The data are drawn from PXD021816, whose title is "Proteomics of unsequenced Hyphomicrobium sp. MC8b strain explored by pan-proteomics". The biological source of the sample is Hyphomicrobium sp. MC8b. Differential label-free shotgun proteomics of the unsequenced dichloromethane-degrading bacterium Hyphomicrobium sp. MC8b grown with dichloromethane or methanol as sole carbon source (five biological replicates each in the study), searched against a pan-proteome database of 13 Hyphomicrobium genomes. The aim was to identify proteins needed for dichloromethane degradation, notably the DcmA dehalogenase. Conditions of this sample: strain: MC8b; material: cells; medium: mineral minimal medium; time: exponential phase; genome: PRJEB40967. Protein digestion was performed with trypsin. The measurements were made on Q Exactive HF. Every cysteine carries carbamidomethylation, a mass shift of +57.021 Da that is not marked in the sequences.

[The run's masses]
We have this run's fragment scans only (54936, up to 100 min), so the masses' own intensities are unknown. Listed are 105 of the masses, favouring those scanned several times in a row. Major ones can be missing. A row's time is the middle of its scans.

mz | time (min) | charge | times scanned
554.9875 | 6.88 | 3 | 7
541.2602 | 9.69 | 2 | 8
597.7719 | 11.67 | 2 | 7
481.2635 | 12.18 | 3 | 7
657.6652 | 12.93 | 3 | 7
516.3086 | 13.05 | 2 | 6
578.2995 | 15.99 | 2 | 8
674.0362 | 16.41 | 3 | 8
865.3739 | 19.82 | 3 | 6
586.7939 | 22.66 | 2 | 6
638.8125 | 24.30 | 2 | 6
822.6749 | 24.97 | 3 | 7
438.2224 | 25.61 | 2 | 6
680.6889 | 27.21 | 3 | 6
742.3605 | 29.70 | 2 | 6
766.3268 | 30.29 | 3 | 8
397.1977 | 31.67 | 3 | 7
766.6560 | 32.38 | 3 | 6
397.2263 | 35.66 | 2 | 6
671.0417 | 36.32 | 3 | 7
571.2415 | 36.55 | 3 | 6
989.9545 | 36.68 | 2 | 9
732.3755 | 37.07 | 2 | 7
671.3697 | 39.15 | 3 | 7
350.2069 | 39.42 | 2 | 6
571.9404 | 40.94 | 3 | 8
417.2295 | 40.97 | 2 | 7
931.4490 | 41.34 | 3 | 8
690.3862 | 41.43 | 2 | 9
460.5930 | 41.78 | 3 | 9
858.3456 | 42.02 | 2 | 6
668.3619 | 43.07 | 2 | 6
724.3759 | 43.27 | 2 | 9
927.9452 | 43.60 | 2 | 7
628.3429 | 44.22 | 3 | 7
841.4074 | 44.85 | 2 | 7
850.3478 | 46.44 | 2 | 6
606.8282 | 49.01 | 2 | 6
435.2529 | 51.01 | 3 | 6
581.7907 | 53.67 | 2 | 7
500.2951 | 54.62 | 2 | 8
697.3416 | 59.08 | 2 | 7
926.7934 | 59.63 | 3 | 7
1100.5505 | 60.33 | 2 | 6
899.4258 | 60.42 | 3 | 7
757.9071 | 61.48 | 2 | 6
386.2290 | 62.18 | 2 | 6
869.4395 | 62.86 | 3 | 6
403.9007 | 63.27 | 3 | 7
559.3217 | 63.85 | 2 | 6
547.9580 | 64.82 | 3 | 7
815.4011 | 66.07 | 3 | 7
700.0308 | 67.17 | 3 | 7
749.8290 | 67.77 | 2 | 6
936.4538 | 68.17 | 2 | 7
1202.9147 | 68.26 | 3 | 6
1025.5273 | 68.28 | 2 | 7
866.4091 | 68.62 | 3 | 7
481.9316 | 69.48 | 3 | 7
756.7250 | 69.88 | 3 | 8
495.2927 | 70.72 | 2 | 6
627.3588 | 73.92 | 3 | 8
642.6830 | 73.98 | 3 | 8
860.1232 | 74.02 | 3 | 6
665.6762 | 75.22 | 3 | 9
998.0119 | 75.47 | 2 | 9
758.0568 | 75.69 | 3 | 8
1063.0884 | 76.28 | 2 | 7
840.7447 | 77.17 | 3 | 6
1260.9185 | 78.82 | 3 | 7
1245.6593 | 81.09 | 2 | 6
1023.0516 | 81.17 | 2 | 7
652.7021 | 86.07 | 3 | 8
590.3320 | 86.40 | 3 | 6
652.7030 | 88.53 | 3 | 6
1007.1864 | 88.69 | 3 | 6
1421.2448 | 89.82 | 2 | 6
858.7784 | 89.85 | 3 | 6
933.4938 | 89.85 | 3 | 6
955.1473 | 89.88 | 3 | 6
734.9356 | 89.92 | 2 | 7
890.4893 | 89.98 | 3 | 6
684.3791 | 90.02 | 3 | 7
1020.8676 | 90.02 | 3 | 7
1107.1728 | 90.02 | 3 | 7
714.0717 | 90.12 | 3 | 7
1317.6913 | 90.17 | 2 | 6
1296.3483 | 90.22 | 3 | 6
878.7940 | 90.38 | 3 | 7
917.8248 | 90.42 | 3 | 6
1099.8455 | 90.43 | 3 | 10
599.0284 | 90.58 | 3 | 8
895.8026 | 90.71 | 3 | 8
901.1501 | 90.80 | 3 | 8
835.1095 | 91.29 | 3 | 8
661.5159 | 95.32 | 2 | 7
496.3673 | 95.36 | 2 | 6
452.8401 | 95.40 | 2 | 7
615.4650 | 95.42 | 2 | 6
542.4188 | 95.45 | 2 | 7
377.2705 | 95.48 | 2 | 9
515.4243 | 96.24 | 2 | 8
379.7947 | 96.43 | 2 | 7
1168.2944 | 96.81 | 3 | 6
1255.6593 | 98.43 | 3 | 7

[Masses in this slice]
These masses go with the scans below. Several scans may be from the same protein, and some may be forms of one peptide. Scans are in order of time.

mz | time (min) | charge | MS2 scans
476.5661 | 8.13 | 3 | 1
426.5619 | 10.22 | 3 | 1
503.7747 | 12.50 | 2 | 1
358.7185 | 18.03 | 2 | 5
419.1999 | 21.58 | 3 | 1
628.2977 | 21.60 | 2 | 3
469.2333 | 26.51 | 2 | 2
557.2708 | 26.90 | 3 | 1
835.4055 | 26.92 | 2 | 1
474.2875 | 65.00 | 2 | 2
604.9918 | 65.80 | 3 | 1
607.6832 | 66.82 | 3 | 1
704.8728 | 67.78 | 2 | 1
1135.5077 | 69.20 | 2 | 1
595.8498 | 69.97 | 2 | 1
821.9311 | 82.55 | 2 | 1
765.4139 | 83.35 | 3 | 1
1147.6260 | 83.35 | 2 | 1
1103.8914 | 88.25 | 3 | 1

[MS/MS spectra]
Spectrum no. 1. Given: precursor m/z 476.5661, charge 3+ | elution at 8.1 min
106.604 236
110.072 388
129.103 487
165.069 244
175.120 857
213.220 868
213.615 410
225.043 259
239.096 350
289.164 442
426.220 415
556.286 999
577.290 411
Top candidate: RAVNDAM(ox)DIHGGR
Match confidence: moderate
Next best: nothing close
Peaks accounted for:
106.604 236 none
110.072 388 immonium H
129.103 487 none
165.069 244 none
175.120 857 y1
213.220 868 none
213.615 410 y4²⁺
225.043 259 none
239.096 350 none
289.164 442 y3
426.220 415 y4
556.286 999 b5
577.290 411 none

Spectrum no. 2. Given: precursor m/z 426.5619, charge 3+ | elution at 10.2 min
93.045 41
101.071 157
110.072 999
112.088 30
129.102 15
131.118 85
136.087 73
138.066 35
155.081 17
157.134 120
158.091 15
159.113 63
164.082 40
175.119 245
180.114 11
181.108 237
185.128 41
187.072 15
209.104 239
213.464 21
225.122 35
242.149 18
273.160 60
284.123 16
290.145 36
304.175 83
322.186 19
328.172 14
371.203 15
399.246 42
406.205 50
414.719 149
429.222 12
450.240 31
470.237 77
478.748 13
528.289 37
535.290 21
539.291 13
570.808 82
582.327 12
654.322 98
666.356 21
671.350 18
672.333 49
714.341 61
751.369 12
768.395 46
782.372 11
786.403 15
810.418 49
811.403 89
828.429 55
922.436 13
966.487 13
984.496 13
Top candidate: HALQPGEVRDR
Match confidence: very strong
Next best: nothing close
Peaks accounted for:
93.045 41 none
101.071 157 immonium Q
110.072 999 immonium H
112.088 30 immonium R-NH3
129.102 15 none
131.118 85 none
136.087 73 none
138.066 35 none
155.081 17 internal PG
157.134 120 internal AL-CO
158.091 15 y1-NH3
159.113 63 none
164.082 40 none
175.119 245 y1
180.114 11 none
181.108 237 a2
185.128 41 internal AL
187.072 15 internal GE
209.104 239 b2
213.464 21 none
225.122 35 none
242.149 18 internal LQ
273.160 60 y4²⁺
284.123 16 internal PGE
290.145 36 y2
304.175 83 b3-H2O
322.186 19 b3
328.172 14 none
371.203 15 internal VRD
399.246 42 none
406.205 50 y7-NH3²⁺
414.719 149 y7²⁺
429.222 12 y3-NH3
450.240 31 b4
470.237 77 y8-NH3²⁺
478.748 13 y8²⁺
528.289 37 y4-NH3
535.290 21 y9²⁺
539.291 13 internal PGEVR
570.808 82 y10²⁺
582.327 12 none
654.322 98 internal PGEVRD
666.356 21 none
671.350 18 none
672.333 49 none
714.341 61 none
751.369 12 none
768.395 46 none
782.372 11 none
786.403 15 none
810.418 49 y7-H2O
811.403 89 y7-NH3
828.429 55 y7
922.436 13 none
966.487 13 none
984.496 13 none

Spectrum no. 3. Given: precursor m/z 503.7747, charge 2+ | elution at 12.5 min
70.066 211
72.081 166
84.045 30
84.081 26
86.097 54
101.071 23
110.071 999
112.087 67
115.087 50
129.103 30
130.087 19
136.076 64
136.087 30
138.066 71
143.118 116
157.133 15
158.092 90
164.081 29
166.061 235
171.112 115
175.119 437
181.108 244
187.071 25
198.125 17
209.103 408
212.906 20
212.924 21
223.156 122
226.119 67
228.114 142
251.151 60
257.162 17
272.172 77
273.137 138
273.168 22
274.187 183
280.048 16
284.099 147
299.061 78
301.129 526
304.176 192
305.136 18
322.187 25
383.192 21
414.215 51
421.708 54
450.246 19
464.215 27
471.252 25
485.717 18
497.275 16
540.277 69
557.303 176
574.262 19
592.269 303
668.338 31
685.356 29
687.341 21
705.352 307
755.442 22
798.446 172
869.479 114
Relative to scan 2, the neutral mass is about 271.13 Da lighter. Recurring here: scan 2's b2, b3, b4 and y1. Shifted by that mass: scan 2's y7 to 557.303 (y5 here).
Top candidate: HALQPGEVR
Match confidence: very strong
Next best: nothing close
Peaks accounted for:
70.066 211 immonium P
72.081 166 immonium V
84.045 30 immonium E-H2O
84.081 26 none
86.097 54 immonium L/I
101.071 23 immonium Q
110.071 999 immonium H
112.087 67 immonium R-NH3
115.087 50 none
129.103 30 none
130.087 19 none
136.076 64 none
136.087 30 none
138.066 71 none
143.118 116 none
157.133 15 none
158.092 90 y1-NH3
164.081 29 none
166.061 235 none
171.112 115 none
175.119 437 y1
181.108 244 a2
187.071 25 internal GE
198.125 17 internal QP-CO
209.103 408 b2
212.906 20 none
212.924 21 none
223.156 122 none
226.119 67 internal QP
228.114 142 none
251.151 60 none
257.162 17 y2-NH3
272.172 77 none
273.137 138 none
273.168 22 none
274.187 183 y2
280.048 16 none
284.099 147 none
299.061 78 none
301.129 526 none
304.176 192 b3-H2O
305.136 18 none
322.187 25 b3
383.192 21 internal PGEV
414.215 51 none
421.708 54 none
450.246 19 b4
464.215 27 none
471.252 25 none
485.717 18 none
497.275 16 none
540.277 69 y5-NH3
557.303 176 y5
574.262 19 none
592.269 303 none
668.338 31 y6-NH3
685.356 29 y6
687.341 21 none
705.352 307 none
755.442 22 none
798.446 172 y7
869.479 114 y8

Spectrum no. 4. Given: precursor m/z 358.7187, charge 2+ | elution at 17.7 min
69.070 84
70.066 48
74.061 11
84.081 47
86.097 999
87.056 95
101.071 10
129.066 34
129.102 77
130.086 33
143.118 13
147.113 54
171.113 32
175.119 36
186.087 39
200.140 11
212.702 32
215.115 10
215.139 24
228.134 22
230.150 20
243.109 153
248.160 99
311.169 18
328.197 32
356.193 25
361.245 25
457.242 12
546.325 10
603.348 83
Top candidate: GANITIK
Match confidence: weak
Next best: AANVITK (very weak)
More than one sequence is compatible with the scan.
Fragments explained for the leading candidate:
69.070 84 none
70.066 48 none
74.061 11 immonium T
84.081 47 immonium K-NH3
86.097 999 immonium L/I
87.056 95 immonium N
101.071 10 a2
129.066 34 b2
129.102 77 y1-H2O
130.086 33 y1-NH3
143.118 13 none
147.113 54 y1
171.113 32 none
175.119 36 none
186.087 39 internal AN
200.140 11 internal NI-CO
212.702 32 none
215.115 10 a3
215.139 24 internal IT
228.134 22 internal NI
230.150 20 none
243.109 153 b3
248.160 99 none
311.169 18 none
328.197 32 a4
356.193 25 b4
361.245 25 y3
457.242 12 b5
546.325 10 none
603.348 83 none

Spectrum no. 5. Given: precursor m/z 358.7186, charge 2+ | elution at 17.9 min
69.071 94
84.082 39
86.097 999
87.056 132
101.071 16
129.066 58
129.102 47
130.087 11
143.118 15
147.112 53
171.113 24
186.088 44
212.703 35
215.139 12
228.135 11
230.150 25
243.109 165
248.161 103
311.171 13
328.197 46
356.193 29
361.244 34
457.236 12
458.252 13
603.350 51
Top candidate: GANITIK
Match confidence: moderate
Next best: AANVITK (very weak)
More than one sequence is compatible with the scan.
Fragments explained for the leading candidate:
69.071 94 none
84.082 39 immonium K-NH3
86.097 999 immonium L/I
87.056 132 immonium N
101.071 16 a2
129.066 58 b2
129.102 47 y1-H2O
130.087 11 y1-NH3
143.118 15 none
147.112 53 y1
171.113 24 none
186.088 44 internal AN
212.703 35 none
215.139 12 internal IT
228.135 11 internal NI
230.150 25 none
243.109 165 b3
248.161 103 none
311.171 13 none
328.197 46 a4
356.193 29 b4
361.244 34 y3
457.236 12 b5
458.252 13 none
603.350 51 none

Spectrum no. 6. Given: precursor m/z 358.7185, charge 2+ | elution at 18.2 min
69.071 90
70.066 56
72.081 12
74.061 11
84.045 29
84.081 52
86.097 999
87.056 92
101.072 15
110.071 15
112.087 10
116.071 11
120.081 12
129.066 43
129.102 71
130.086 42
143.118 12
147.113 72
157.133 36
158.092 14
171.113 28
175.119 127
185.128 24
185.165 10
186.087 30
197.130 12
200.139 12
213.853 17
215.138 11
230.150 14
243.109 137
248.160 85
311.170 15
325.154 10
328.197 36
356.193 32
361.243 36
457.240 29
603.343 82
Top candidate: GANITIK
Match confidence: weak
Next best: nothing close
Peaks accounted for:
69.071 90 none
70.066 56 none
72.081 12 none
74.061 11 immonium T
84.045 29 none
84.081 52 immonium K-NH3
86.097 999 immonium L/I
87.056 92 immonium N
101.072 15 a2
110.071 15 none
112.087 10 none
116.071 11 none
120.081 12 none
129.066 43 b2
129.102 71 y1-H2O
130.086 42 y1-NH3
143.118 12 none
147.113 72 y1
157.133 36 none
158.092 14 internal AN-CO
171.113 28 none
175.119 127 none
185.128 24 none
185.165 10 none
186.087 30 internal AN
197.130 12 internal IT-H2O
200.139 12 none
213.853 17 none
215.138 11 internal IT
230.150 14 none
243.109 137 b3
248.160 85 none
311.170 15 none
325.154 10 none
328.197 36 a4
356.193 32 b4
361.243 36 y3
457.240 29 b5
603.343 82 none

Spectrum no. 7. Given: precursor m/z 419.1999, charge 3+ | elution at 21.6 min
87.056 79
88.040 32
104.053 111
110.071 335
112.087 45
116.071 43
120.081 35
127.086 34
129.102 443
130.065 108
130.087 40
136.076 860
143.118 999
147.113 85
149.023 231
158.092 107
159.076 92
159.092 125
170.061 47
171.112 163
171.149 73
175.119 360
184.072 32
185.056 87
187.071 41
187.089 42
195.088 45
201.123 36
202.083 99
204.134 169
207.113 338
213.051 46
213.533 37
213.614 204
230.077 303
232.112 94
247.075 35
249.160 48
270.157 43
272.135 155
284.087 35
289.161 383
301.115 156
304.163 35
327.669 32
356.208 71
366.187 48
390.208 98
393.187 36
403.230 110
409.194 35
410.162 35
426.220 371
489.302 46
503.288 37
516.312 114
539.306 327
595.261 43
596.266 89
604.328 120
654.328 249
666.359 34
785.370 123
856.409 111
Top candidate: AVNDAMDIHGGR
Match confidence: very strong
Next best: nothing close
Peaks accounted for:
87.056 79 immonium N
88.040 32 immonium D
104.053 111 immonium M
110.071 335 immonium H
112.087 45 immonium R-NH3
116.071 43 none
120.081 35 none
127.086 34 none
129.102 443 none
130.065 108 none
130.087 40 none
136.076 860 none
143.118 999 a2
147.113 85 none
149.023 231 none
158.092 107 y1-NH3
159.076 92 internal DA-CO
159.092 125 none
170.061 47 none
171.112 163 b2
171.149 73 none
175.119 360 y1
184.072 32 none
185.056 87 none
187.071 41 internal DA
187.089 42 none
195.088 45 internal HG
201.123 36 none
202.083 99 internal ND-CO
204.134 169 none
207.113 338 none
213.051 46 none
213.533 37 none
213.614 204 y4²⁺
230.077 303 internal ND
232.112 94 none
247.075 35 internal MD
249.160 48 none
270.157 43 y5²⁺
272.135 155 y3-NH3
284.087 35 none
289.161 383 y3
301.115 156 internal NDA
304.163 35 none
327.669 32 y6²⁺
356.208 71 none
366.187 48 none
390.208 98 none
393.187 36 y7²⁺
403.230 110 none
409.194 35 y4-NH3
410.162 35 none
426.220 371 y4
489.302 46 none
503.288 37 none
516.312 114 none
539.306 327 y5
595.261 43 none
596.266 89 none
604.328 120 none
654.328 249 y6
666.359 34 none
785.370 123 y7
856.409 111 y8

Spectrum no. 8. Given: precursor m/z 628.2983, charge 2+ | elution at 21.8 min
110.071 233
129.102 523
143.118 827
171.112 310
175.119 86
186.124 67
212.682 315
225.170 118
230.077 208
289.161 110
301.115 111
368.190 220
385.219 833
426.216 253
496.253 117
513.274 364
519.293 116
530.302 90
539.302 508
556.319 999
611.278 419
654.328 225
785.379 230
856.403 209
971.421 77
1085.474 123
The same neutral mass as scan 7, in a different charge state and at about the same time. Recurring here: that scan's b2, y1, y3, y4, y5, y6, y7 and y8.
Top candidate: AVNDAMDIHGGR
Match confidence: very strong
Next best: nothing close
Peaks accounted for:
110.071 233 immonium H
129.102 523 none
143.118 827 a2
171.112 310 b2
175.119 86 y1
186.124 67 none
212.682 315 none
225.170 118 none
230.077 208 internal ND
289.161 110 y3
301.115 111 internal NDA
368.190 220 none
385.219 833 none
426.216 253 y4
496.253 117 none
513.274 364 none
519.293 116 none
530.302 90 none
539.302 508 y5
556.319 999 none
611.278 419 none
654.328 225 y6
785.379 230 y7
856.403 209 y8
971.421 77 y9
1085.474 123 y10

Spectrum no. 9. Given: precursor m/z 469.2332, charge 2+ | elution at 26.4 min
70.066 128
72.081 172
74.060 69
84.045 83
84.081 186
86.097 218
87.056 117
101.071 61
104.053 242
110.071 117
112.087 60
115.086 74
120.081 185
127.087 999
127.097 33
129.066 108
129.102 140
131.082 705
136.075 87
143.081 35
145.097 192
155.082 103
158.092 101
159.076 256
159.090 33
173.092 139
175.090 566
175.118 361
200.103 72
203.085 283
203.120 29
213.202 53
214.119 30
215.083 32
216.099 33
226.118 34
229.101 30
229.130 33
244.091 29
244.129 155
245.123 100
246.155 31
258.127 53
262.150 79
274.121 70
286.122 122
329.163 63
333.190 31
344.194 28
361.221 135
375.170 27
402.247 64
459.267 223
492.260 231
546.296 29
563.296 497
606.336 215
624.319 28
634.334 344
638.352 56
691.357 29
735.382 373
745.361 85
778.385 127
Top candidate: AMTAAMVSR
Match confidence: very strong
Next best: nothing close
Peaks accounted for:
70.066 128 none
72.081 172 immonium V
74.060 69 immonium T
84.045 83 none
84.081 186 none
86.097 218 none
87.056 117 none
101.071 61 none
104.053 242 immonium M
110.071 117 none
112.087 60 immonium R-NH3
115.086 74 none
120.081 185 none
127.087 999 none
127.097 33 none
129.066 108 none
129.102 140 none
131.082 705 none
136.075 87 none
143.081 35 none
145.097 192 none
155.082 103 none
158.092 101 y1-NH3
159.076 256 none
159.090 33 none
173.092 139 none
175.090 566 a2
175.118 361 y1
200.103 72 none
203.085 283 b2
203.120 29 none
213.202 53 none
214.119 30 none
215.083 32 none
216.099 33 none
226.118 34 internal TAA-H2O
229.101 30 none
229.130 33 none
244.091 29 none
244.129 155 internal TAA
245.123 100 y2-NH3
246.155 31 none
258.127 53 none
262.150 79 y2
274.121 70 internal AAM
286.122 122 b3-H2O
329.163 63 none
333.190 31 none
344.194 28 y3-NH3
361.221 135 y3
375.170 27 b4
402.247 64 none
459.267 223 none
492.260 231 y4
546.296 29 none
563.296 497 y5
606.336 215 none
624.319 28 none
634.334 344 y6
638.352 56 none
691.357 29 none
735.382 373 y7
745.361 85 none
778.385 127 none

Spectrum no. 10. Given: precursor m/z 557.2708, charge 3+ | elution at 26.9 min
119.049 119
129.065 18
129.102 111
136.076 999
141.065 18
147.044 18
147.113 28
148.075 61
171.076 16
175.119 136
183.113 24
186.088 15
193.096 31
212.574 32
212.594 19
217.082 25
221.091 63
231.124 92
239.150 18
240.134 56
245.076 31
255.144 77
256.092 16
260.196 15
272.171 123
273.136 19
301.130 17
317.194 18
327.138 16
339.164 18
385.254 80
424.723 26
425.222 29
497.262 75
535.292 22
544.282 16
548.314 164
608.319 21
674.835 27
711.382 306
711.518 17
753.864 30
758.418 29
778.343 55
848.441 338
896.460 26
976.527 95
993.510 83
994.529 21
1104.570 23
Top candidate: YGTDEQKHYYLPR
Match confidence: very strong
Next best: nothing close
Peaks accounted for:
119.049 119 none
129.065 18 none
129.102 111 none
136.076 999 immonium Y
141.065 18 none
147.044 18 none
147.113 28 none
148.075 61 none
171.076 16 none
175.119 136 y1
183.113 24 none
186.088 15 none
193.096 31 a2
212.574 32 none
212.594 19 none
217.082 25 internal TD
221.091 63 b2
231.124 92 none
239.150 18 none
240.134 56 none
245.076 31 internal DE
255.144 77 y2-NH3
256.092 16 none
260.196 15 none
272.171 123 y2
273.136 19 none
301.130 17 internal HY
317.194 18 none
327.138 16 none
339.164 18 none
385.254 80 y3
424.723 26 y6²⁺
425.222 29 y6²⁺ M+1
497.262 75 none
535.292 22 none
544.282 16 y8-NH3²⁺
548.314 164 y4
608.319 21 y9-H2O²⁺
674.835 27 y10²⁺
711.382 306 y5
711.518 17 none
753.864 30 y12²⁺
758.418 29 none
778.343 55 none
848.441 338 y6
896.460 26 none
976.527 95 y7
993.510 83 none
994.529 21 none
1104.570 23 none

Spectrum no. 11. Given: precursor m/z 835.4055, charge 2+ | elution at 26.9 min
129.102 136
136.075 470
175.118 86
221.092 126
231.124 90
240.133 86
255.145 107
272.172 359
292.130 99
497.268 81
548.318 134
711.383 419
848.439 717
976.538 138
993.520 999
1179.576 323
Same neutral mass as scan 10, at another charge and at about the same time. Shared peaks include that scan's b2, y1, y2, y4, y5, y6 and y7.
Top candidate: YGTDEQKHYYLPR
Match confidence: very strong
Next best: nothing close
Peaks accounted for:
129.102 136 none
136.075 470 immonium Y
175.118 86 y1
221.092 126 b2
231.124 90 none
240.133 86 none
255.145 107 y2-NH3
272.172 359 y2
292.130 99 none
497.268 81 none
548.318 134 y4
711.383 419 y5
848.439 717 y6
976.538 138 y7
993.520 999 none
1179.576 323 none

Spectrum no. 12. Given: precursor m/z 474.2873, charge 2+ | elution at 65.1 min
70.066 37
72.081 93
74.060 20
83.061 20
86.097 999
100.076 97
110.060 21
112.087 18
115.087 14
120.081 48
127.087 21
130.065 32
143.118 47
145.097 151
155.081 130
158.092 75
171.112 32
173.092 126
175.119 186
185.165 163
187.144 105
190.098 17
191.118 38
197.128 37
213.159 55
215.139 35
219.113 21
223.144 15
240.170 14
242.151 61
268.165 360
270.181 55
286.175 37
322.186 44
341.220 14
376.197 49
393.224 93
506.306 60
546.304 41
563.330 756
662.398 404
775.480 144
Top candidate: ATLVGLAFR
Match confidence: very strong
Next best: nothing close
Peaks accounted for:
70.066 37 none
72.081 93 immonium V
74.060 20 immonium T
83.061 20 none
86.097 999 immonium L/I
100.076 97 none
110.060 21 none
112.087 18 immonium R-NH3
115.087 14 none
120.081 48 immonium F
127.087 21 none
130.065 32 none
143.118 47 internal GL-CO
145.097 151 a2
155.081 130 b2-H2O
158.092 75 y1-NH3
171.112 32 internal GL
173.092 126 b2
175.119 186 y1
185.165 163 internal LV-CO
187.144 105 internal TL-CO
190.098 17 none
191.118 38 internal AF-CO
197.128 37 internal TL-H2O
213.159 55 internal LV
215.139 35 internal TL
219.113 21 internal AF
223.144 15 none
240.170 14 none
242.151 61 internal GLA
268.165 360 b3-H2O
270.181 55 internal LVG
286.175 37 b3
322.186 44 y2
341.220 14 internal VGLA
376.197 49 y3-NH3
393.224 93 y3
506.306 60 y4
546.304 41 y5-NH3
563.330 756 y5
662.398 404 y6
775.480 144 y7

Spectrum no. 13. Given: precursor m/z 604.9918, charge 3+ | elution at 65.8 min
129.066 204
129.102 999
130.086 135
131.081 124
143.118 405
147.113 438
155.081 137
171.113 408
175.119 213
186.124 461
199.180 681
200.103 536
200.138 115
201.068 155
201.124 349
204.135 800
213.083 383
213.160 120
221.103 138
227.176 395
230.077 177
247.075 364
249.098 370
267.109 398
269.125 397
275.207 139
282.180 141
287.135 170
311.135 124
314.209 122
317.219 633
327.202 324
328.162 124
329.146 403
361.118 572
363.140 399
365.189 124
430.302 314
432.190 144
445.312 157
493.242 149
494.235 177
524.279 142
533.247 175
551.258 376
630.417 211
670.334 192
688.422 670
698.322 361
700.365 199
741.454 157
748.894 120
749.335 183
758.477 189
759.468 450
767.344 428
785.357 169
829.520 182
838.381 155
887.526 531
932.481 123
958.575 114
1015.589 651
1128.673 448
Top candidate: EHGGLGFSAQAQSLILGK
Match confidence: very strong
Next best: nothing close
Peaks accounted for:
129.066 204 none
129.102 999 y1-H2O
130.086 135 y1-NH3
131.081 124 none
143.118 405 none
147.113 438 y1
155.081 137 none
171.113 408 none
175.119 213 none
186.124 461 y2-H2O
199.180 681 none
200.103 536 none
200.138 115 none
201.068 155 none
201.124 349 none
204.135 800 y2
213.083 383 none
213.160 120 none
221.103 138 none
227.176 395 none
230.077 177 none
247.075 364 none
249.098 370 b2-H2O
267.109 398 b2
269.125 397 internal SAQ-H2O
275.207 139 none
282.180 141 none
287.135 170 internal SAQ
311.135 124 none
314.209 122 internal SLI
317.219 633 y3
327.202 324 none
328.162 124 internal QAQ
329.146 403 none
361.118 572 none
363.140 399 b4-H2O
365.189 124 none
430.302 314 y4
432.190 144 none
445.312 157 none
493.242 149 none
494.235 177 b5
524.279 142 none
533.247 175 b6-H2O
551.258 376 b6
630.417 211 y6
670.334 192 a7
688.422 670 none
698.322 361 b7
700.365 199 none
741.454 157 y7-NH3
748.894 120 none
749.335 183 none
758.477 189 y7
759.468 450 none
767.344 428 b8-H2O
785.357 169 b8
829.520 182 y8
838.381 155 b9-H2O
887.526 531 none
932.481 123 none
958.575 114 none
1015.589 651 none
1128.673 448 none

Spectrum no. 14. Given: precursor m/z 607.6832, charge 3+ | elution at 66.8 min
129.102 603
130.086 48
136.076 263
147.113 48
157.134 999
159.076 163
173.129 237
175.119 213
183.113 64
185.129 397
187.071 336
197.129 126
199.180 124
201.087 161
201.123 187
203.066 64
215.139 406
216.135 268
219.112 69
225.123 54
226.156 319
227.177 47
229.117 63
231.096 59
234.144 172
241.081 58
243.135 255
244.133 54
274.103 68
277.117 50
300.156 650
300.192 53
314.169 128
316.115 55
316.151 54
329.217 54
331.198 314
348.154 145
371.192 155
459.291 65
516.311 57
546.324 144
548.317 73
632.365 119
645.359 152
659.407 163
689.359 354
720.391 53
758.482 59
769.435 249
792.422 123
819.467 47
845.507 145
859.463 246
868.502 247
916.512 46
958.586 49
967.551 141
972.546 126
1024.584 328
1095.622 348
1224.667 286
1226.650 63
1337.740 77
Top candidate: ALDALLEAGVVHRLESK
Match confidence: strong
Next best: nothing close
Peaks accounted for:
129.102 603 y1-H2O
130.086 48 y1-NH3
136.076 263 none
147.113 48 y1
157.134 999 a2
159.076 163 internal DA-CO
173.129 237 none
175.119 213 none
183.113 64 none
185.129 397 b2
187.071 336 internal DA
197.129 126 none
199.180 124 internal LL-CO
201.087 161 internal EA
201.123 187 internal LD-CO
203.066 64 none
215.139 406 internal LE-CO
216.135 268 y2-H2O
219.112 69 none
225.123 54 internal LE-H2O
226.156 319 none
227.177 47 internal LL
229.117 63 internal LD
231.096 59 none
234.144 172 y2
241.081 58 none
243.135 255 internal LE
244.133 54 none
274.103 68 none
277.117 50 none
300.156 650 b3
300.192 53 none
314.169 128 internal LEA
316.115 55 none
316.151 54 none
329.217 54 none
331.198 314 none
348.154 145 none
371.192 155 b4
459.291 65 none
516.311 57 none
546.324 144 none
548.317 73 y10²⁺
632.365 119 y5
645.359 152 none
659.407 163 none
689.359 354 none
720.391 53 none
758.482 59 none
769.435 249 y6
792.422 123 none
819.467 47 none
845.507 145 none
859.463 246 none
868.502 247 y7
916.512 46 none
958.586 49 none
967.551 141 y8
972.546 126 none
1024.584 328 y9
1095.622 348 y10
1224.667 286 y11
1226.650 63 none
1337.740 77 y12

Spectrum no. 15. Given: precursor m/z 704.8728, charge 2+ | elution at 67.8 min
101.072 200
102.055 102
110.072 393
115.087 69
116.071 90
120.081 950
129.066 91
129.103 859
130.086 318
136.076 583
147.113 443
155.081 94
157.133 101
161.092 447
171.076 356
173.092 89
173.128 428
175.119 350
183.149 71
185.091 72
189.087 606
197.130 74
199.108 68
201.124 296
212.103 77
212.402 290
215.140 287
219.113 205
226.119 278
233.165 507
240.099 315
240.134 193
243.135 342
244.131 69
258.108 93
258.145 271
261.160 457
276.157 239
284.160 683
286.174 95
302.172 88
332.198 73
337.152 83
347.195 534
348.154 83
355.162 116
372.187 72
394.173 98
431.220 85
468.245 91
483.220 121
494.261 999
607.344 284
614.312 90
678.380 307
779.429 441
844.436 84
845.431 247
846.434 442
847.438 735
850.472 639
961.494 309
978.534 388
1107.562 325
Top candidate: TSLEQATAIFAEK
Match confidence: very strong
Next best: nothing close
Peaks accounted for:
101.072 200 immonium Q
102.055 102 immonium E
110.072 393 none
115.087 69 none
116.071 90 none
120.081 950 immonium F
129.066 91 none
129.103 859 y1-H2O
130.086 318 y1-NH3
136.076 583 none
147.113 443 y1
155.081 94 internal AT-H2O
157.133 101 none
161.092 447 a2
171.076 356 b2-H2O
173.092 89 internal AT
173.128 428 internal SL-CO
175.119 350 none
183.149 71 none
185.091 72 none
189.087 606 b2
197.130 74 none
199.108 68 none
201.124 296 internal SL
212.103 77 none
212.402 290 none
215.140 287 internal LE-CO
219.113 205 internal FA
226.119 278 internal ATA-H2O
233.165 507 internal IF-CO
240.099 315 internal EQ-H2O
240.134 193 none
243.135 342 internal LE
244.131 69 internal ATA
258.108 93 internal EQ
258.145 271 y2-H2O
261.160 457 internal IF
276.157 239 y2
284.160 683 b3-H2O
286.174 95 internal TAI
302.172 88 b3
332.198 73 internal AIF
337.152 83 none
347.195 534 y3
348.154 83 internal FAE
355.162 116 none
372.187 72 internal QATA
394.173 98 none
431.220 85 b4
468.245 91 none
483.220 121 none
494.261 999 y4
607.344 284 y5
614.312 90 none
678.380 307 y6
779.429 441 y7
844.436 84 none
845.431 247 none
846.434 442 none
847.438 735 none
850.472 639 y8
961.494 309 y9-NH3
978.534 388 y9
1107.562 325 y10

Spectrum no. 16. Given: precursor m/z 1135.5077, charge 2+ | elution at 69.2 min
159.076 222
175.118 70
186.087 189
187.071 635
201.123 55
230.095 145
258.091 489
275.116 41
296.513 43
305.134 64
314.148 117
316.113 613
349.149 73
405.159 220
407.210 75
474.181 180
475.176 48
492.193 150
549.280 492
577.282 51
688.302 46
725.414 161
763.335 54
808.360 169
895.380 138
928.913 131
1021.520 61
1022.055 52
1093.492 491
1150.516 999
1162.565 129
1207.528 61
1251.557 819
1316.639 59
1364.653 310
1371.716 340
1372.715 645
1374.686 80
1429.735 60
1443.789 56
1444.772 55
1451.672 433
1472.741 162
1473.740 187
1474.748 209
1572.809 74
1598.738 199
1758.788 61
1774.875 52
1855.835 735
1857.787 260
Top candidate: GEEVPCFSLTGPTSGSDAATMR
Match confidence: very strong
Next best: nothing close
Peaks accounted for:
159.076 222 a2
175.118 70 y1
186.087 189 none
187.071 635 b2
201.123 55 internal SL
230.095 145 internal PC-CO
258.091 489 internal PC
275.116 41 none
296.513 43 none
305.134 64 none
314.148 117 none
316.113 613 b3
349.149 73 none
405.159 220 internal PCF
407.210 75 y3
474.181 180 none
475.176 48 none
492.193 150 internal PCFS
549.280 492 y5
577.282 51 none
688.302 46 none
725.414 161 none
763.335 54 none
808.360 169 y8
895.380 138 y9
928.913 131 none
1021.520 61 none
1022.055 52 none
1093.492 491 y11
1150.516 999 y12
1162.565 129 none
1207.528 61 none
1251.557 819 y13
1316.639 59 none
1364.653 310 y14
1371.716 340 none
1372.715 645 none
1374.686 80 none
1429.735 60 none
1443.789 56 none
1444.772 55 none
1451.672 433 y15
1472.741 162 none
1473.740 187 none
1474.748 209 none
1572.809 74 none
1598.738 199 y16
1758.788 61 y17
1774.875 52 none
1855.835 735 y18
1857.787 260 none

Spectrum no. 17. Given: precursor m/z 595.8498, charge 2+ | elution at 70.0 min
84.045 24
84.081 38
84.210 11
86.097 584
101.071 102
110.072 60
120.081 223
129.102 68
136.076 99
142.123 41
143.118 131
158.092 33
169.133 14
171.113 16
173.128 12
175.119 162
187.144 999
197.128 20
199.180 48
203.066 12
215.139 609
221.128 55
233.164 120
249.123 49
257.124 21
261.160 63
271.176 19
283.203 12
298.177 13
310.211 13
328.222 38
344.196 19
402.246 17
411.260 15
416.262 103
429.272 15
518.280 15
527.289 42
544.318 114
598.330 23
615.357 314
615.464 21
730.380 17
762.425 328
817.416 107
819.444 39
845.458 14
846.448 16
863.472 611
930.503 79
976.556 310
Top candidate: TLITFAQGALR
Match confidence: very strong
Next best: nothing close
Peaks accounted for:
84.045 24 immonium Q-NH3
84.081 38 none
84.210 11 none
86.097 584 immonium L/I
101.071 102 immonium Q
110.072 60 none
120.081 223 immonium F
129.102 68 none
136.076 99 none
142.123 41 none
143.118 131 none
158.092 33 y1-NH3
169.133 14 none
171.113 16 none
173.128 12 none
175.119 162 y1
187.144 999 a2
197.128 20 b2-H2O
199.180 48 none
203.066 12 none
215.139 609 b2
221.128 55 internal TF-CO
233.164 120 none
249.123 49 internal TF
257.124 21 internal AQG
261.160 63 none
271.176 19 y2-NH3
283.203 12 none
298.177 13 none
310.211 13 b3-H2O
328.222 38 b3
344.196 19 none
402.246 17 none
411.260 15 b4-H2O
416.262 103 y4
429.272 15 b4
518.280 15 none
527.289 42 y5-NH3
544.318 114 y5
598.330 23 y6-NH3
615.357 314 y6
615.464 21 none
730.380 17 none
762.425 328 y7
817.416 107 none
819.444 39 none
845.458 14 y8-H2O
846.448 16 y8-NH3
863.472 611 y8
930.503 79 none
976.556 310 y9

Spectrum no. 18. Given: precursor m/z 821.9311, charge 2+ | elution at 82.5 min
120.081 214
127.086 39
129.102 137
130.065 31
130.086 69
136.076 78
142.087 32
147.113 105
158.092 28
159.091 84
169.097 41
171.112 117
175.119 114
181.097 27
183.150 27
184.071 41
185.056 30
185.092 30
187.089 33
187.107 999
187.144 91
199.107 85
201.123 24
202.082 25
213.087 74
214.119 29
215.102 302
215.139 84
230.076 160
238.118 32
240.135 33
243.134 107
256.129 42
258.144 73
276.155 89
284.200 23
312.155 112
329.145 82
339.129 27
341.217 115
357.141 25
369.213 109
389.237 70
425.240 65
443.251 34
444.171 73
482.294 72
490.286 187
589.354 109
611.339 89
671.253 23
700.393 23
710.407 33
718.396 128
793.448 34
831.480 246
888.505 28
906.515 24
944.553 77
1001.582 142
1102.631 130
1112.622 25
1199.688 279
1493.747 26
Top candidate: DVNDPTGILEVTLEK
Match confidence: very strong
Next best: nothing close
Peaks accounted for:
120.081 214 none
127.086 39 none
129.102 137 y1-H2O
130.065 31 none
130.086 69 y1-NH3
136.076 78 none
142.087 32 none
147.113 105 y1
158.092 28 none
159.091 84 none
169.097 41 none
171.112 117 internal GI
175.119 114 none
181.097 27 internal PT-H2O
183.150 27 none
184.071 41 none
185.056 30 none
185.092 30 internal DP-CO
187.089 33 none
187.107 999 a2
187.144 91 internal TL-CO
199.107 85 internal PT
201.123 24 internal VT
202.082 25 internal ND-CO
213.087 74 internal DP
214.119 29 internal VN
215.102 302 b2
215.139 84 internal TL
230.076 160 internal ND
238.118 32 internal PTG-H2O
240.135 33 none
243.134 107 internal LE
256.129 42 internal PTG
258.144 73 y2-H2O
276.155 89 y2
284.200 23 none
312.155 112 none
329.145 82 b3
339.129 27 none
341.217 115 none
357.141 25 none
369.213 109 internal PTGI
389.237 70 y3
425.240 65 none
443.251 34 internal LEVT
444.171 73 b4
482.294 72 internal PTGIL
490.286 187 y4
589.354 109 y5
611.339 89 internal PTGILE
671.253 23 none
700.393 23 y6-H2O
710.407 33 none
718.396 128 y6
793.448 34 none
831.480 246 y7
888.505 28 none
906.515 24 none
944.553 77 none
1001.582 142 y9
1102.631 130 y10
1112.622 25 none
1199.688 279 y11
1493.747 26 none

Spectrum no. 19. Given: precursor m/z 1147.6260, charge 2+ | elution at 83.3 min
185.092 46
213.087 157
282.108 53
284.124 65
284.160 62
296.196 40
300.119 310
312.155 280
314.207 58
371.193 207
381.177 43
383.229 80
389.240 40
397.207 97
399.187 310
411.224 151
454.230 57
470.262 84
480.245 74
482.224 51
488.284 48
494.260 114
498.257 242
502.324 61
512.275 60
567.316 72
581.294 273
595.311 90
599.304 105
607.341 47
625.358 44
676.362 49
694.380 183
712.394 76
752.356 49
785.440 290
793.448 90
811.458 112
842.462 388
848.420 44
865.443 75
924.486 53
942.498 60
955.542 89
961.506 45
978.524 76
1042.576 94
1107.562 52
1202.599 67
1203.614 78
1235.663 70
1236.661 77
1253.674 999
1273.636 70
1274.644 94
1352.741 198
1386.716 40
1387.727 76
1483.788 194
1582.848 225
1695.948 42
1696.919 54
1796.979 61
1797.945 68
Top candidate: SPDVVTIVMVPNSLGPGELIEK
Match confidence: strong
Next best: nothing close
Peaks accounted for:
185.092 46 b2
213.087 157 internal PD
282.108 53 b3-H2O
284.124 65 internal PGE
284.160 62 none
296.196 40 internal VTI-H2O
300.119 310 b3
312.155 280 internal PDV
314.207 58 internal VTI
371.193 207 a4
381.177 43 b4-H2O
383.229 80 none
389.240 40 y3
397.207 97 internal PGEL
399.187 310 b4
411.224 151 internal PDVV
454.230 57 none
470.262 84 a5
480.245 74 b5-H2O
482.224 51 none
488.284 48 none
494.260 114 none
498.257 242 b5
502.324 61 y4
512.275 60 internal PDVVT
567.316 72 none
581.294 273 b6-H2O
595.311 90 none
599.304 105 b6
607.341 47 none
625.358 44 internal PDVVTI
676.362 49 none
694.380 183 b7-H2O
712.394 76 b7
752.356 49 none
785.440 290 y7
793.448 90 b8-H2O
811.458 112 b8
842.462 388 y8
848.420 44 none
865.443 75 none
924.486 53 b9-H2O
942.498 60 b9
955.542 89 y9
961.506 45 none
978.524 76 none
1042.576 94 y10
1107.562 52 none
1202.599 67 none
1203.614 78 none
1235.663 70 y12-H2O
1236.661 77 y12-H2O M+1
1253.674 999 y12
1273.636 70 none
1274.644 94 none
1352.741 198 y13
1386.716 40 none
1387.727 76 none
1483.788 194 y14
1582.848 225 y15
1695.948 42 y16
1696.919 54 none
1796.979 61 y17
1797.945 68 none

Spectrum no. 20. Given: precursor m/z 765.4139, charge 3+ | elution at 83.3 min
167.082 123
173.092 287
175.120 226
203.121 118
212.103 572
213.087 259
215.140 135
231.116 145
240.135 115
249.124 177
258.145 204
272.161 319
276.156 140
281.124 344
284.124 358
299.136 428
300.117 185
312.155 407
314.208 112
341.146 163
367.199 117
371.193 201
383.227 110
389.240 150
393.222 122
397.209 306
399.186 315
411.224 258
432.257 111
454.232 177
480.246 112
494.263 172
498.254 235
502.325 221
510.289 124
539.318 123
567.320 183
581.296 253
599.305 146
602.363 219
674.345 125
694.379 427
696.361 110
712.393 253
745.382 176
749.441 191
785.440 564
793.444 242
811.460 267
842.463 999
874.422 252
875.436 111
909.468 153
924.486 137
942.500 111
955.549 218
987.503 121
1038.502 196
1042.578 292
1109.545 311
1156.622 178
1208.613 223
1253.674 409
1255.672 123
Same neutral mass as scan 19, at another charge and at about the same time. Shared peaks include scan 19's b9, y3, y4, y7, y8, y9, y10 and y12.
Top candidate: SPDVVTIVMVPNSLGPGELIEK
Match confidence: very strong
Next best: nothing close
Peaks accounted for:
167.082 123 b2-H2O
173.092 287 none
175.120 226 none
203.121 118 internal VM-CO
212.103 572 internal PN
213.087 259 internal PD
215.140 135 internal TI
231.116 145 internal VM
240.135 115 none
249.124 177 none
258.145 204 y2-H2O
272.161 319 none
276.156 140 y2
281.124 344 internal PNS-H2O
284.124 358 internal PGE
299.136 428 internal PNS
300.117 185 b3
312.155 407 internal PDV
314.208 112 internal VTI
341.146 163 internal GPGE
367.199 117 none
371.193 201 a4
383.227 110 none
389.240 150 y3
393.222 122 y7²⁺
397.209 306 internal PGEL
399.186 315 b4
411.224 258 internal PDVV
432.257 111 none
454.232 177 none
480.246 112 b5-H2O
494.263 172 none
498.254 235 b5
502.325 221 y4
510.289 124 internal PGELI
539.318 123 none
567.320 183 none
581.296 253 b6-H2O
599.305 146 b6
602.363 219 none
674.345 125 none
694.379 427 b7-H2O
696.361 110 none
712.393 253 b7
745.382 176 none
749.441 191 none
785.440 564 y7
793.444 242 b8-H2O
811.460 267 b8
842.463 999 y8
874.422 252 none
875.436 111 none
909.468 153 none
924.486 137 b9-H2O
942.500 111 b9
955.549 218 y9
987.503 121 none
1038.502 196 none
1042.578 292 y10
1109.545 311 none
1156.622 178 y11
1208.613 223 none
1253.674 409 y12
1255.672 123 none

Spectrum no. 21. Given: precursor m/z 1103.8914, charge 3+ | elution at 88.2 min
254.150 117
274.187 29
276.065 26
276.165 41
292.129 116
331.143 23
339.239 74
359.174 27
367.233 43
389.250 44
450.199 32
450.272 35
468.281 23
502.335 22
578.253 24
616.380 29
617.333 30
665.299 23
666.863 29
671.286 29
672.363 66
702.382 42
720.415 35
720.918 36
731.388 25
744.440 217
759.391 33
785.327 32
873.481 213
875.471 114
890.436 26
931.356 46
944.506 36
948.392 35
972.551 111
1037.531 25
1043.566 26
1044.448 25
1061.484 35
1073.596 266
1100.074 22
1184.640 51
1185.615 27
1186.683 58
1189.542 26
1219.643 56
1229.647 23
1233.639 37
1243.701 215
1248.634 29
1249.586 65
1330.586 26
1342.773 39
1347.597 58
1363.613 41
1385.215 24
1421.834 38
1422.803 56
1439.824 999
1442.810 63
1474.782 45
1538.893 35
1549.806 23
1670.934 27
Top candidate: GICDGPANYLQSAYQMVPVGITVEGANILTR selected as M+2
Match confidence: very strong
Next best: nothing close
Peaks accounted for:
254.150 117 internal PVG
274.187 29 none
276.065 26 internal CD
276.165 41 y2
292.129 116 internal YQ
331.143 23 b3
339.239 74 none
359.174 27 internal QMV
367.233 43 internal PVGI
389.250 44 y3
450.199 32 internal QSAY
450.272 35 none
468.281 23 internal PVGIT
502.335 22 y4
578.253 24 none
616.380 29 y5
617.333 30 none
665.299 23 none
666.863 29 none
671.286 29 b7
672.363 66 none
702.382 42 none
720.415 35 y14²⁺
720.918 36 y14²⁺ M+1
731.388 25 none
744.440 217 y7
759.391 33 none
785.327 32 b8
873.481 213 y8
875.471 114 none
890.436 26 none
931.356 46 b9-NH3
944.506 36 none
948.392 35 b9
972.551 111 y9
1037.531 25 none
1043.566 26 none
1044.448 25 b10-NH3
1061.484 35 b10
1073.596 266 y10
1100.074 22 none
1184.640 51 none
1185.615 27 none
1186.683 58 y11
1189.542 26 b11
1219.643 56 none
1229.647 23 none
1233.639 37 none
1243.701 215 y12
1248.634 29 none
1249.586 65 none
1330.586 26 b13-NH3
1342.773 39 y13
1347.597 58 b13
1363.613 41 none
1385.215 24 none
1421.834 38 none
1422.803 56 y14-NH3
1439.824 999 y14
1442.810 63 none
1474.782 45 none
1538.893 35 y15
1549.806 23 none
1670.934 27 none

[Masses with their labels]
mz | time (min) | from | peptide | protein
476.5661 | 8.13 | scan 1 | RAVNDAM(ox)DIHGGR (uncertain) | Acyl-coenzyme A dehydrogenase (A0A1I7NWQ1), if the peptide is right
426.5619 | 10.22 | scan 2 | HALQPGEVRDR | a variant or close relative of Acyl-coenzyme A dehydrogenase (A0A1I7NWQ1)
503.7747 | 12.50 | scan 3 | HALQPGEVR | a variant or close relative of Acyl-coenzyme A dehydrogenase (A0A1I7NWQ1)
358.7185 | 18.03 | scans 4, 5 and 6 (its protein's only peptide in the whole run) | GANITIK (uncertain) | Glutaredoxin (N0BH96), if the peptide is right (rests on one peptide)
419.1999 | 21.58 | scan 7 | AVNDAMDIHGGR | Acyl-coenzyme A dehydrogenase (A0A1I7NWQ1)
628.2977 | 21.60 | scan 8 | AVNDAMDIHGGR | Acyl-coenzyme A dehydrogenase (A0A1I7NWQ1)
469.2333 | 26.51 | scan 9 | AMTAAMVSR | Acyl-coenzyme A dehydrogenase (A0A1I7NWQ1)
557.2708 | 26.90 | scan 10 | YGTDEQKHYYLPR | Acyl-coenzyme A dehydrogenase (A0A1I7NWQ1)
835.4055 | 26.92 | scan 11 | YGTDEQKHYYLPR | Acyl-coenzyme A dehydrogenase (A0A1I7NWQ1)
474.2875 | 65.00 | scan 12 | ATLVGLAFR | Acyl-coenzyme A dehydrogenase (A0A1I7NWQ1)
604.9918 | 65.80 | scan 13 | EHGGLGFSAQAQSLILGK | a variant or close relative of Acyl-coenzyme A dehydrogenase (A0A1I7NWQ1)
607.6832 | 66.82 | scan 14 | ALDALLEAGVVHRLESK | Fur family transcriptional regulator, zinc uptake regulator (A0A1I7NQ80)
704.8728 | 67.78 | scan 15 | TSLEQATAIFAEK | Fur family transcriptional regulator, zinc uptake regulator (A0A1I7NQ80)
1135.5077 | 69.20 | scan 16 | GEEVPCFSLTGPTSGSDAATMR | Acyl-coenzyme A dehydrogenase (A0A1I7NWQ1)
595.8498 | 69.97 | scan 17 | TLITFAQGALR | Acyl-coenzyme A dehydrogenase (A0A1I7NWQ1)
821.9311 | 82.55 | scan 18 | DVNDPTGILEVTLEK | Acyl-coenzyme A dehydrogenase (A0A1I7NWQ1)
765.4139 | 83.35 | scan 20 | SPDVVTIVMVPNSLGPGELIEK | Acyl-coenzyme A dehydrogenase (A0A1I7NWQ1)
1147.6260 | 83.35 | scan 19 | SPDVVTIVMVPNSLGPGELIEK | Acyl-coenzyme A dehydrogenase (A0A1I7NWQ1)
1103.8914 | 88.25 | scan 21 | GICDGPANYLQSAYQMVPVGITVEGANILTR selected as M+2 | Acyl-coenzyme A dehydrogenase (A0A1I7NWQ1)

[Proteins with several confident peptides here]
- Scans 2, 3, 7, 8, 9, 10, 11, 12, 13, 16, 17, 18, 19, 20 and 21: 12 peptides of Acyl-coenzyme A dehydrogenase (SAMN04488557_4122, A0A1I7NWQ1, Hyphomicrobium facile) or of its close relatives. Scan 1 may belong here too.
- Scans 14 and 15: 2 peptides of Fur family transcriptional regulator, zinc uptake regulator (SAMN04488557_2774, A0A1I7NQ80, Hyphomicrobium facile). These scans cover residues 17-29 and 75-91 of its 163 residues.